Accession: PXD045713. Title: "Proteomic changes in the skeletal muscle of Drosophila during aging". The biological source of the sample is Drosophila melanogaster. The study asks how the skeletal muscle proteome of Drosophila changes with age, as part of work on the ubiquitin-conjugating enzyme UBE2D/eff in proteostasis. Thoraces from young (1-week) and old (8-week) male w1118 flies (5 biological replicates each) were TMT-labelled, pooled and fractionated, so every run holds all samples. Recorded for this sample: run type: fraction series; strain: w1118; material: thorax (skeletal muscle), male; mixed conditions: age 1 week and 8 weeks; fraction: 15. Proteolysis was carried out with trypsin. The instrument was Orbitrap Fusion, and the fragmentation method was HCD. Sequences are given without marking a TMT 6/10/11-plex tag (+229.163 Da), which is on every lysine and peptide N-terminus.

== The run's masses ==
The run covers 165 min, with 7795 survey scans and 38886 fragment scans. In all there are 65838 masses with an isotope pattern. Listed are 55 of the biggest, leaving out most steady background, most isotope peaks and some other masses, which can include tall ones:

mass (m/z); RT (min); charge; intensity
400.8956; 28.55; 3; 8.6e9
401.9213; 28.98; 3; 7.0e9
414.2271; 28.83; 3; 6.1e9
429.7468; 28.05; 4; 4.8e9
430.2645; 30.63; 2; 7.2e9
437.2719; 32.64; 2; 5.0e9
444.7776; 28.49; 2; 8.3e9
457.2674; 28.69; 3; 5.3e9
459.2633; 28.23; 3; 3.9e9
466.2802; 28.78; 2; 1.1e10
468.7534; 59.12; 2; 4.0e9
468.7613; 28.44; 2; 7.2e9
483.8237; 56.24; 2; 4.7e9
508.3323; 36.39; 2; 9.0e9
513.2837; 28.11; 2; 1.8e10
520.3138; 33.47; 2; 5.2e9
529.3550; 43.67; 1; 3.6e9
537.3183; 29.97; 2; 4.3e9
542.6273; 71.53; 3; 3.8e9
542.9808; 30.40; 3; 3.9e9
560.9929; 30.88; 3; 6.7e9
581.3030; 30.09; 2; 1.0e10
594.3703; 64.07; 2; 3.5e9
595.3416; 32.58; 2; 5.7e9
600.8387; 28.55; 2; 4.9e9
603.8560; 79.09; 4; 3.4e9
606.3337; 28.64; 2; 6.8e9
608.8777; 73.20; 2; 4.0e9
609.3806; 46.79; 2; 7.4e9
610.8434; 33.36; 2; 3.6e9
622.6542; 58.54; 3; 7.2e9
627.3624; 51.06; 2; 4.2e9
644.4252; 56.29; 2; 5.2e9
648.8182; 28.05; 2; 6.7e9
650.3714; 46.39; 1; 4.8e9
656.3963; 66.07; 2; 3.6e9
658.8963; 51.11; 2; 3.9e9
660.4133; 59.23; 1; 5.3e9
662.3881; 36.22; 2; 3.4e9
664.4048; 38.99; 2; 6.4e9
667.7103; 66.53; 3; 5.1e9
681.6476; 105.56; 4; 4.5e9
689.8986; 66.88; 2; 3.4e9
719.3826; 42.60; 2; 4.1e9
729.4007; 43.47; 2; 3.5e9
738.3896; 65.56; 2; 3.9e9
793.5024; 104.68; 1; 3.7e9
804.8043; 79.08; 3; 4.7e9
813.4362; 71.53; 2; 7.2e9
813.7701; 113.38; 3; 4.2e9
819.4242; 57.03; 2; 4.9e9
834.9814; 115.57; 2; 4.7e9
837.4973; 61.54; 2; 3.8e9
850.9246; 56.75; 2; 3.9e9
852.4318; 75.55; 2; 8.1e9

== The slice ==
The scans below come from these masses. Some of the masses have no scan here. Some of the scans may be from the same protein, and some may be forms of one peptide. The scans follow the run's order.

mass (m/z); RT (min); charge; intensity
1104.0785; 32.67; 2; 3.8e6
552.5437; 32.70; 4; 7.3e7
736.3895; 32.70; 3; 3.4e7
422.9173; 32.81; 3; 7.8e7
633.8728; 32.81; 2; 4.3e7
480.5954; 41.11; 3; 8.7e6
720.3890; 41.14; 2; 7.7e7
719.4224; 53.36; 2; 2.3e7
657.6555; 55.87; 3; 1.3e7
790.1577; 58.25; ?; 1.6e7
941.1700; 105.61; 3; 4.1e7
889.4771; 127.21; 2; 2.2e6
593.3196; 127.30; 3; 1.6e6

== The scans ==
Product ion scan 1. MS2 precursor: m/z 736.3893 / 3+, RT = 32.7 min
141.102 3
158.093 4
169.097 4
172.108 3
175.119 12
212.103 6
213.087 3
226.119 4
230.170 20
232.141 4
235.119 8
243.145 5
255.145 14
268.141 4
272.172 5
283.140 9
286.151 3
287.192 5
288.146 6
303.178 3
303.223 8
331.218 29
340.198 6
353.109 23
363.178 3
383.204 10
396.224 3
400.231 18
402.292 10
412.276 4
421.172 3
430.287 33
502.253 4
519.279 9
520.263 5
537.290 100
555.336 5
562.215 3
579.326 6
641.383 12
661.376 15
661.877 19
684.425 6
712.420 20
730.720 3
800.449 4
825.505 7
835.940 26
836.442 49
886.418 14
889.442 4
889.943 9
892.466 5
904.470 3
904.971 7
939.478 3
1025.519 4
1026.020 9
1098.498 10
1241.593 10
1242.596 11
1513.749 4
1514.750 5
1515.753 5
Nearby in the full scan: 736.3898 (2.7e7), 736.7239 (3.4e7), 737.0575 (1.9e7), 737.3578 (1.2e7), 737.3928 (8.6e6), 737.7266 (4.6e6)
Proposed peptides:
1. TVPNAIQRPDYADHPAGR [high]
From: Methionine aminopeptidase (MAP1A, Q9VC48)
Interpreted peaks: [(141.102, "int. PA-CO"), (158.093, "y1-NH3"), (169.097, "int. PA"), (175.119, "y1"), (212.103, "int. PN"), (213.087, "int. PD"), (226.119, "int. PAG"), (230.170, "whole tag"), (232.141, "y2"), (235.119, "int. HP"), (283.140, "int. PNA"), (286.151, "y3-NH3"), (303.178, "y3"), (303.223, "a1"), (331.218, "b1"), (363.178, "int. HPAG"), (383.204, "y4-NH3"), (396.224, "int. PNAI"), (400.231, "y4"), (402.292, "a2"), (412.276, "b2-H2O"), (430.287, "b2"), (520.263, "y5-NH3"), (537.290, "y5"), (555.336, "b8^2"), (562.215, "int. PDYAD"), (641.383, "b4"), (661.376, "b10^2"), (661.877, "b10^2 M+1"), (684.425, "a5"), (712.420, "b5"), (730.720, "prec-NH3^3"), (825.505, "b6"), (835.940, "b13^2"), (836.442, "b13^2 M+1"), (886.418, "y8"), (889.442, "y16^2"), (904.470, "b14^2"), (1098.498, "y10")]

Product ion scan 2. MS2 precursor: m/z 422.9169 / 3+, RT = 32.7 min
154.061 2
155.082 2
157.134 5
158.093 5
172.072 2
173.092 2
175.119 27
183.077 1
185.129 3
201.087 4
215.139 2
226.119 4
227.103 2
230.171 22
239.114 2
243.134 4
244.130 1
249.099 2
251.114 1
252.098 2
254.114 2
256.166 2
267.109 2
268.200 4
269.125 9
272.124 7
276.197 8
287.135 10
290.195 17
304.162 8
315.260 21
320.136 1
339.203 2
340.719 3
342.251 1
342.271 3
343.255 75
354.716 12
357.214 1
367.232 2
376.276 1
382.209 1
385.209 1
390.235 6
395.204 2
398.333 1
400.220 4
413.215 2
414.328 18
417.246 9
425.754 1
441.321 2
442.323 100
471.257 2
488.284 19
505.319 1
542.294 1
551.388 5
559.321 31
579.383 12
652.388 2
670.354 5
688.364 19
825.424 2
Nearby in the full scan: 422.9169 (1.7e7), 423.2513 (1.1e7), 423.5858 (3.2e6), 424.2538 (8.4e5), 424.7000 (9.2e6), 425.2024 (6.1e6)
Proposed peptides:
1. LVHEAAIER [high]
From: Methionine aminopeptidase (MAP1A, Q9VC48)
Interpreted peaks: [(157.134, "int. AI-CO"), (158.093, "y1-NH3"), (173.092, "int. EA-CO"), (175.119, "y1"), (183.077, "int. EA-H2O"), (185.129, "int. AI"), (201.087, "int. EA"), (215.139, "int. IE-CO"), (230.171, "whole tag"), (239.114, "int. HE-CO"), (243.134, "int. IE"), (249.099, "int. HE-H2O"), (254.114, "int. EAA-H2O"), (256.166, "int. AAI"), (267.109, "int. HE"), (272.124, "int. EAA"), (287.135, "y2-NH3"), (290.195, "b3^2"), (304.162, "y2"), (315.260, "a1"), (343.255, "b1"), (354.716, "b4^2"), (385.209, "int. EAAI"), (390.235, "b5^2"), (400.220, "y3-NH3"), (413.215, "y7^2"), (414.328, "a2"), (417.246, "y3"), (425.754, "b6^2"), (442.323, "b2"), (471.257, "y4-NH3"), (488.284, "y4"), (542.294, "y5-NH3"), (551.388, "a3"), (559.321, "y5"), (579.383, "b3"), (670.354, "y6-H2O"), (688.364, "y6"), (825.424, "y7")]

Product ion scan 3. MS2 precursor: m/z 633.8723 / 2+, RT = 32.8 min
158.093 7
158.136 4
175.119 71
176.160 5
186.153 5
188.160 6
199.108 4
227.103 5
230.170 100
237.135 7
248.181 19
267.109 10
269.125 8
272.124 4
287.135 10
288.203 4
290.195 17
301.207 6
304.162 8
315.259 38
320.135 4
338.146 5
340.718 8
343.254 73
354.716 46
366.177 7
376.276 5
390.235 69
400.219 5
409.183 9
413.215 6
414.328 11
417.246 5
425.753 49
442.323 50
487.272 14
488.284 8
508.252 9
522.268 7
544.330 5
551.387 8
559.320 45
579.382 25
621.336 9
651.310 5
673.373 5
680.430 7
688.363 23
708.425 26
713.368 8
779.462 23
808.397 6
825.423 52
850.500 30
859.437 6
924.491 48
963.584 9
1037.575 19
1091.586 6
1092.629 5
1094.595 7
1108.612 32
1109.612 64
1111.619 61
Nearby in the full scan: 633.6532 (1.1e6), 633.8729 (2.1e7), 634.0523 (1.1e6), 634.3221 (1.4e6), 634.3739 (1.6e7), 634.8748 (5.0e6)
The same neutral mass as scan 2, at another charge and at about the same time. The peaks in common include that scan's y1, y2, y3, y4, y5, y6, y7 and y7^2.
Proposed peptides:
1. LVHEAAIER [high]
From: Methionine aminopeptidase (MAP1A, Q9VC48)
Interpreted peaks: [(158.093, "y1-NH3"), (175.119, "y1"), (230.170, "whole tag"), (237.135, "int. VH"), (267.109, "int. HE"), (272.124, "int. EAA"), (287.135, "y2-NH3"), (304.162, "y2"), (315.259, "a1"), (320.135, "int. HEA-H2O"), (338.146, "int. HEA"), (343.254, "b1"), (354.716, "b4^2"), (366.177, "int. VHE"), (390.235, "b5^2"), (400.219, "y3-NH3"), (409.183, "int. HEAA"), (413.215, "y7^2"), (414.328, "a2"), (417.246, "y3"), (425.753, "b6^2"), (442.323, "b2"), (488.284, "y4"), (551.387, "a3"), (559.320, "y5"), (579.382, "b3"), (680.430, "a4"), (688.363, "y6"), (708.425, "b4"), (779.462, "b5"), (808.397, "y7-NH3"), (825.423, "y7"), (850.500, "b6"), (924.491, "y8"), (963.584, "b7"), (1092.629, "b8")]

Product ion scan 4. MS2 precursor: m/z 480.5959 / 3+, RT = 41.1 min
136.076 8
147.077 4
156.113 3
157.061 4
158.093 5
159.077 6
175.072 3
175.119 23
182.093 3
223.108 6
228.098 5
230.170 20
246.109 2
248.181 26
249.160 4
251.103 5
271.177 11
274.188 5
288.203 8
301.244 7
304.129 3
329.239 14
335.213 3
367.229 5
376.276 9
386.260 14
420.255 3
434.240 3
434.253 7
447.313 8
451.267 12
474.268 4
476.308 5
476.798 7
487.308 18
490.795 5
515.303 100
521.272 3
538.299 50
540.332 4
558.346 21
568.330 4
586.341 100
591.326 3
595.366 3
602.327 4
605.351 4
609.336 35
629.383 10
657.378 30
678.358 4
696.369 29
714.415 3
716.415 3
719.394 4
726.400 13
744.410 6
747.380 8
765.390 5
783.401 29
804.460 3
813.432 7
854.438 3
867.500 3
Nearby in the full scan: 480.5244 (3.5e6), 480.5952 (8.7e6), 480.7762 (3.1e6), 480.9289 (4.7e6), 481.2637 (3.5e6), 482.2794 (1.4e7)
Proposed peptides:
1. VGEAASSASYLR [high]
From: GM14617p (Mccc1, Q9V9T5)
Interpreted peaks: [(136.076, "immonium Y"), (147.077, "int. SS-CO"), (157.061, "int. SS-H2O"), (158.093, "y1-NH3"), (159.077, "int. AS"), (175.072, "int. SS"), (175.119, "y1"), (223.108, "int. SY-CO"), (228.098, "int. ASS-H2O"), (230.170, "whole tag"), (246.109, "int. ASS"), (251.103, "int. SY"), (271.177, "y2-NH3"), (288.203, "y2"), (301.244, "a1"), (329.239, "b1"), (386.260, "b2"), (434.240, "y3-NH3"), (451.267, "y3"), (487.308, "a3"), (515.303, "b3"), (521.272, "y4-NH3"), (538.299, "y4"), (558.346, "a4"), (568.330, "b4-H2O"), (586.341, "b4"), (591.326, "y5-H2O"), (609.336, "y5"), (629.383, "a5"), (657.378, "b5"), (678.358, "y6-H2O"), (696.369, "y6"), (716.415, "a6"), (726.400, "b6-H2O"), (744.410, "b6"), (765.390, "y7-H2O"), (783.401, "y7"), (813.432, "b7-H2O"), (854.438, "y8")]

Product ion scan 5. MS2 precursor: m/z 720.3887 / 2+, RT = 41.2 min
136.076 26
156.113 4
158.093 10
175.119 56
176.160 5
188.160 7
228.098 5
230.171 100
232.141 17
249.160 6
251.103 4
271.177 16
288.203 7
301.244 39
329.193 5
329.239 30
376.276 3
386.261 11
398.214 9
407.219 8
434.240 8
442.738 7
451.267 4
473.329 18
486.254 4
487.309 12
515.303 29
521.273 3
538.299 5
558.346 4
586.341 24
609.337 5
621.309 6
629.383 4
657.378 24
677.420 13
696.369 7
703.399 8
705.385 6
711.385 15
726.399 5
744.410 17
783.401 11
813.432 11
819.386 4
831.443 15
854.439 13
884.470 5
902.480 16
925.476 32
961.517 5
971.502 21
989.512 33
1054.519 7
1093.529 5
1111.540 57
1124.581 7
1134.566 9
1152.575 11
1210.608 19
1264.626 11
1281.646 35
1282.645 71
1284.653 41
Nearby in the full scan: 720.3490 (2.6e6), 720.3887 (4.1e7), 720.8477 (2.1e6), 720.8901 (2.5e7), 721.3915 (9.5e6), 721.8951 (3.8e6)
The same neutral mass as scan 4, at another charge and at about the same time. The peaks in common include that scan's y1, y2, y3, y4, y5, y6, y7 and y8.
Proposed peptides:
1. VGEAASSASYLR [high]
From: GM14617p (Mccc1, Q9V9T5)
Interpreted peaks: [(136.076, "immonium Y"), (158.093, "y1-NH3"), (175.119, "y1"), (230.171, "whole tag"), (251.103, "int. SY"), (271.177, "y2-NH3"), (288.203, "y2"), (301.244, "a1"), (329.239, "b1"), (386.261, "b2"), (434.240, "y3-NH3"), (451.267, "y3"), (487.309, "a3"), (515.303, "b3"), (521.273, "y4-NH3"), (538.299, "y4"), (558.346, "a4"), (586.341, "b4"), (609.337, "y5"), (629.383, "a5"), (657.378, "b5"), (696.369, "y6"), (711.385, "prec-H2O^2"), (726.399, "b6-H2O"), (744.410, "b6"), (783.401, "y7"), (813.432, "b7-H2O"), (831.443, "b7"), (854.439, "y8"), (884.470, "b8-H2O"), (902.480, "b8"), (925.476, "y9"), (961.517, "a9"), (971.502, "b9-H2O"), (989.512, "b9"), (1054.519, "y10"), (1093.529, "y11-H2O"), (1111.540, "y11"), (1124.581, "a10"), (1134.566, "b10-H2O"), (1152.575, "b10")]

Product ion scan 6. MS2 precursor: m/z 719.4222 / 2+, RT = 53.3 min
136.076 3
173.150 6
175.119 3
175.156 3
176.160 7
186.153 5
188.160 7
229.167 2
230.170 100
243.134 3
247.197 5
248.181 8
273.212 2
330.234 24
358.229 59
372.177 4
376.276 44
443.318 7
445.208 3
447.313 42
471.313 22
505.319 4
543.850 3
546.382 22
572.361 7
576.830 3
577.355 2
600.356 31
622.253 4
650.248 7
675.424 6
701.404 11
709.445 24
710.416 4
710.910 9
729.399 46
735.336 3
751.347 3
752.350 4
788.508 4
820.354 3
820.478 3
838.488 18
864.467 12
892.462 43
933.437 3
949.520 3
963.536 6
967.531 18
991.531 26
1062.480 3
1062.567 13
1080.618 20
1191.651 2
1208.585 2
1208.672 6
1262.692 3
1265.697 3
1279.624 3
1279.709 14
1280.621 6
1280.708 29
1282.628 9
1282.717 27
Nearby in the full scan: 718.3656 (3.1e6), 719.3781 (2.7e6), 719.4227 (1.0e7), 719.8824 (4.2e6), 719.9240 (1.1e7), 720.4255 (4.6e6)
Proposed peptides:
1. QLEEYVAK [high]
From: Polypeptide N-acetylgalactosaminyltransferase 5 (Pgant5, Q6WV17)
Interpreted peaks: [(136.076, "immonium Y"), (230.170, "whole tag"), (243.134, "int. LE"), (330.234, "a1"), (358.229, "b1"), (372.177, "int. LEE"), (376.276, "y1"), (443.318, "a2"), (447.313, "y2"), (471.313, "b2"), (546.382, "y3"), (572.361, "a3"), (600.356, "b3"), (701.404, "a4"), (709.445, "y4"), (710.416, "prec-H2O^2"), (710.910, "prec-NH3^2"), (729.399, "b4"), (820.478, "y5-H2O"), (838.488, "y5"), (864.467, "a5"), (892.462, "b5"), (949.520, "y6-H2O"), (963.536, "a6"), (967.531, "y6"), (991.531, "b6"), (1062.567, "b7"), (1080.618, "y7")]

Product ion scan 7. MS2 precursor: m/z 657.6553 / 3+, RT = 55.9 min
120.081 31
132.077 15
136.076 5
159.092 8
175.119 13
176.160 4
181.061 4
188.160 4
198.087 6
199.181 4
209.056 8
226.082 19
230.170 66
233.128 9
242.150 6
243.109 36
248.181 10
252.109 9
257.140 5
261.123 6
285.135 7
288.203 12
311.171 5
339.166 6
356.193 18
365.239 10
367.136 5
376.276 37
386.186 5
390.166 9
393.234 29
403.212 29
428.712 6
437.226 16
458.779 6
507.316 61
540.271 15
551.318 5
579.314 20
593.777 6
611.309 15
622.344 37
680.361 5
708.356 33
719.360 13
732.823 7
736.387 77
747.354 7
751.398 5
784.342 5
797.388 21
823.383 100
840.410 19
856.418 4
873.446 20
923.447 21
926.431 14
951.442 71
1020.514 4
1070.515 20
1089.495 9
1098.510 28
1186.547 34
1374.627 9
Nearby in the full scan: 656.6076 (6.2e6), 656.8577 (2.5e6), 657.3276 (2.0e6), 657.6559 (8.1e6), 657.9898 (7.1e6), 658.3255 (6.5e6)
Proposed peptides:
1. YWEDQFHNDMK [high]
From: Cysteine--tRNA ligase, cytoplasmic (CysRS, Q7KN90)
Interpreted peaks: [(120.081, "immonium F"), (136.076, "immonium Y"), (159.092, "immonium W"), (230.170, "whole tag"), (252.109, "int. HN"), (257.140, "int. FH-CO"), (285.135, "int. FH"), (365.239, "a1"), (367.136, "int. HND"), (376.276, "y1"), (393.234, "b1"), (428.712, "y5-NH3^2"), (437.226, "y5^2"), (507.316, "y2"), (551.318, "a2"), (579.314, "b2"), (622.344, "y3"), (680.361, "a3"), (708.356, "b3"), (719.360, "y4-NH3"), (732.823, "b9^2"), (736.387, "y4"), (823.383, "b4"), (856.418, "y5-NH3"), (873.446, "y5"), (923.447, "a5"), (951.442, "b5"), (1020.514, "y6"), (1070.515, "a6"), (1098.510, "b6"), (1374.627, "y9-H2O")]

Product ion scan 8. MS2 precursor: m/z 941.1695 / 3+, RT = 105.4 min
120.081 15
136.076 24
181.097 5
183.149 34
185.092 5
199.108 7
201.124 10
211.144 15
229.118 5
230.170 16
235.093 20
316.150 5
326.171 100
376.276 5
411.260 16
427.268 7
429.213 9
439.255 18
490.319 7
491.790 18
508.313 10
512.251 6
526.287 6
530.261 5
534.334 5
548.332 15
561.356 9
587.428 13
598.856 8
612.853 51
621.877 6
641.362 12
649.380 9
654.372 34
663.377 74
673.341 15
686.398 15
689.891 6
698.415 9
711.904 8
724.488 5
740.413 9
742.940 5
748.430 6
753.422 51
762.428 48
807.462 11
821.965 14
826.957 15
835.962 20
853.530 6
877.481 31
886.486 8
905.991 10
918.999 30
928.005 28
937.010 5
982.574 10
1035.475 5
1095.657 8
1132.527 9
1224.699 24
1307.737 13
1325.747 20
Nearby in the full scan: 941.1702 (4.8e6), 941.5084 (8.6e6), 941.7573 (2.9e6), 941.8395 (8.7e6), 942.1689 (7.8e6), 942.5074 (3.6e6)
Proposed peptides:
1. KHEELETPTFTTYIPIDISE [high]
From: Chloride intracellular channel Clic (Clic, Q9VY78)
Interpreted peaks: [(120.081, "immonium F"), (136.076, "immonium Y"), (181.097, "int. TP-H2O"), (183.149, "int. IP-CO"), (199.108, "int. TP"), (201.124, "int. IS"), (211.144, "int. IP"), (229.118, "int. ID"), (230.170, "whole tag"), (235.093, "y2"), (316.150, "int. DIS"), (326.171, "int. PID"), (427.268, "b3^2"), (439.255, "int. IPID"), (491.790, "b4^2"), (526.287, "int. PIDIS"), (548.332, "b5^2"), (587.428, "b1"), (612.853, "b6^2"), (654.372, "b7-H2O^2"), (663.377, "b7^2"), (673.341, "y6"), (711.904, "b8^2"), (724.488, "b2"), (753.422, "b9-H2O^2"), (762.428, "b9^2"), (826.957, "b10-H2O^2"), (835.962, "b10^2"), (853.530, "b3"), (877.481, "b11-H2O^2"), (886.486, "b11^2"), (928.005, "b12-H2O^2"), (937.010, "b12^2"), (982.574, "b4"), (1095.657, "b5"), (1224.699, "b6"), (1307.737, "b7-H2O"), (1325.747, "b7")]

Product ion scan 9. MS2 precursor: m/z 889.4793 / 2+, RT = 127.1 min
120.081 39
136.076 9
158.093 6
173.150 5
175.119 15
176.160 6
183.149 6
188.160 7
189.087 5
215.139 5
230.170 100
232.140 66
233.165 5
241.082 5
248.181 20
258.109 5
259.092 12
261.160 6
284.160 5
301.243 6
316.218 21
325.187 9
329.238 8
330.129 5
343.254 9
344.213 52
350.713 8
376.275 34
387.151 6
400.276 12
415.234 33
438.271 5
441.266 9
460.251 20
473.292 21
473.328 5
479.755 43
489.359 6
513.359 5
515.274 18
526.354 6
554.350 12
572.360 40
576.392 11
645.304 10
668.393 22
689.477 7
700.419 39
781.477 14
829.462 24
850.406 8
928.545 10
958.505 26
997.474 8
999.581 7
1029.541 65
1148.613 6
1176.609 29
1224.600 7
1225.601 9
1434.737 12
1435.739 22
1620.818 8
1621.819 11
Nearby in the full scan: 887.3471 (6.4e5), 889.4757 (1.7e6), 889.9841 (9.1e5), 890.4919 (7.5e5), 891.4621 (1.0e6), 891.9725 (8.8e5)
Proposed peptides:
1. NPLNLFAFGDIDGR [high]
From: RE33981p (anon-EST:Posey268, Q9W5T4)
Interpreted peaks: [(120.081, "immonium F"), (158.093, "y1-NH3"), (175.119, "y1"), (230.170, "whole tag"), (232.140, "y2"), (316.218, "a1"), (325.187, "int. PLN"), (344.213, "b1"), (438.271, "int. PLNL"), (441.266, "b2"), (460.251, "y4"), (526.354, "a3"), (554.350, "b3"), (668.393, "b4"), (781.477, "b5"), (850.406, "y8"), (928.545, "b6"), (997.474, "y9"), (999.581, "b7"), (1224.600, "y11"), (1225.601, "y11 M+1"), (1434.737, "y13")]

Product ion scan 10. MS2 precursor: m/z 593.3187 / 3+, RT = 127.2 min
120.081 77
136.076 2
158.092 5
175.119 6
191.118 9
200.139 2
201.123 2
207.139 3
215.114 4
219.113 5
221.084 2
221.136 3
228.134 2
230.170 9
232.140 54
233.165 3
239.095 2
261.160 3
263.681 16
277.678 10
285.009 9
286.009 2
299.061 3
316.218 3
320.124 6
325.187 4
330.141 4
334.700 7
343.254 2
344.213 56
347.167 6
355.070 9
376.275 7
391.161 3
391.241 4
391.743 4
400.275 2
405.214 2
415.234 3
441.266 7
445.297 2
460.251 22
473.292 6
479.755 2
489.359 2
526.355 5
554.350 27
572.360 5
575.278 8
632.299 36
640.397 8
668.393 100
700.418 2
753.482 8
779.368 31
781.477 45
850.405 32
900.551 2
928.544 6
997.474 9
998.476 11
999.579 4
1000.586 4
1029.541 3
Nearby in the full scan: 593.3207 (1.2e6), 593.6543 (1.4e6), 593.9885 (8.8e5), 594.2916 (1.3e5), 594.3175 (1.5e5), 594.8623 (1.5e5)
The same neutral mass as scan 9, at another charge and at about the same time. Recurring here: that scan's b5, b6, b7, y1, y2, y4, y8 and y9.
Proposed peptides:
1. NPLNLFAFGDIDGR [high]
From: RE33981p (anon-EST:Posey268, Q9W5T4)
Interpreted peaks: [(120.081, "immonium F"), (158.092, "y1-NH3"), (175.119, "y1"), (191.118, "int. FA-CO"), (200.139, "int. LN-CO"), (215.114, "y2-NH3"), (219.113, "int. FA"), (228.134, "int. LN"), (230.170, "whole tag"), (232.140, "y2"), (233.165, "int. LF-CO"), (261.160, "int. LF"), (316.218, "a1"), (320.124, "int. FGD"), (325.187, "int. PLN"), (330.141, "y3-NH3"), (344.213, "b1"), (347.167, "y3"), (391.161, "int. AFGD"), (441.266, "b2"), (460.251, "y4"), (526.355, "a3"), (554.350, "b3"), (575.278, "y5"), (632.299, "y6"), (640.397, "a4"), (668.393, "b4"), (753.482, "a5"), (779.368, "y7"), (781.477, "b5"), (850.405, "y8"), (900.551, "a6"), (928.544, "b6"), (997.474, "y9"), (998.476, "y9 M+1"), (999.579, "b7"), (1000.586, "b7 M+1")]

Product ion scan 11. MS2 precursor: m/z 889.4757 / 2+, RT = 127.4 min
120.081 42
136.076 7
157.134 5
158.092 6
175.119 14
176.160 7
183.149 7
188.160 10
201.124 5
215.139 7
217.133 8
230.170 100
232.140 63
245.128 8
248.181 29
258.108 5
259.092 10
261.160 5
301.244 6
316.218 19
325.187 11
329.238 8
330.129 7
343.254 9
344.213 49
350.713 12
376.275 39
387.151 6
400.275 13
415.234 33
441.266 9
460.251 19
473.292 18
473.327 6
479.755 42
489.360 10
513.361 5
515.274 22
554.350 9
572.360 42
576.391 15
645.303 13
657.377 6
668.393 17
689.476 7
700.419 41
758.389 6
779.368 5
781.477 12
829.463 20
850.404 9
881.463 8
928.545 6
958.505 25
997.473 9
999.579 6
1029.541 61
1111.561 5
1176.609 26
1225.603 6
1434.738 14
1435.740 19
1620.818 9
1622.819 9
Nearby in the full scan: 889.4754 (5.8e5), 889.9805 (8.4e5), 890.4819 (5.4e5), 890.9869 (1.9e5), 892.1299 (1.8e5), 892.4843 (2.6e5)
The same neutral mass as scan 10, at another charge and at about the same time. Recurring here: that scan's b6, b7, y1, y2, y4, y7, y8 and y9.
Proposed peptides:
1. NPLNLFAFGDIDGR [high]
From: RE33981p (anon-EST:Posey268, Q9W5T4)
Interpreted peaks: [(120.081, "immonium F"), (158.092, "y1-NH3"), (175.119, "y1"), (230.170, "whole tag"), (232.140, "y2"), (316.218, "a1"), (325.187, "int. PLN"), (344.213, "b1"), (441.266, "b2"), (460.251, "y4"), (554.350, "b3"), (668.393, "b4"), (779.368, "y7"), (781.477, "b5"), (850.404, "y8"), (928.545, "b6"), (997.473, "y9"), (999.579, "b7"), (1434.738, "y13"), (1435.740, "y13 M+1")]

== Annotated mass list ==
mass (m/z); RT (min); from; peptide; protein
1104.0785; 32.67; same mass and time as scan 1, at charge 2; TVPNAIQRPDYADHPAGR; MAP1A
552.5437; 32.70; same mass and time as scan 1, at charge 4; TVPNAIQRPDYADHPAGR; MAP1A
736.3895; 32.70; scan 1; TVPNAIQRPDYADHPAGR; MAP1A
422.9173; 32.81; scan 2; LVHEAAIER; MAP1A
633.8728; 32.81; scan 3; LVHEAAIER; MAP1A
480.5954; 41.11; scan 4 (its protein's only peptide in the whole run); VGEAASSASYLR; Mccc1 (rests on one peptide)
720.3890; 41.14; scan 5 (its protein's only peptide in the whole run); VGEAASSASYLR; Mccc1 (rests on one peptide)
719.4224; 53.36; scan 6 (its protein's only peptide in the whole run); QLEEYVAK; Pgant5 (rests on one peptide)
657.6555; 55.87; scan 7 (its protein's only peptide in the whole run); YWEDQFHNDMK; CysRS (rests on one peptide)
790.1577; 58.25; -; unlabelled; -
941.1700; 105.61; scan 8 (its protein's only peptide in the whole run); KHEELETPTFTTYIPIDISE; Clic (rests on one peptide)
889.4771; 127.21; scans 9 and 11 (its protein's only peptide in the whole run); NPLNLFAFGDIDGR; anon-EST:Posey268 (rests on one peptide)
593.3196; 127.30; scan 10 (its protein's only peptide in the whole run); NPLNLFAFGDIDGR; anon-EST:Posey268 (rests on one peptide)

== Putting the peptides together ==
- Scans 1, 2 and 3: 2 peptides of Methionine aminopeptidase (MAP1A, Q9VC48). These scans cover residues 86-103 and 156-164 of its 374 residues.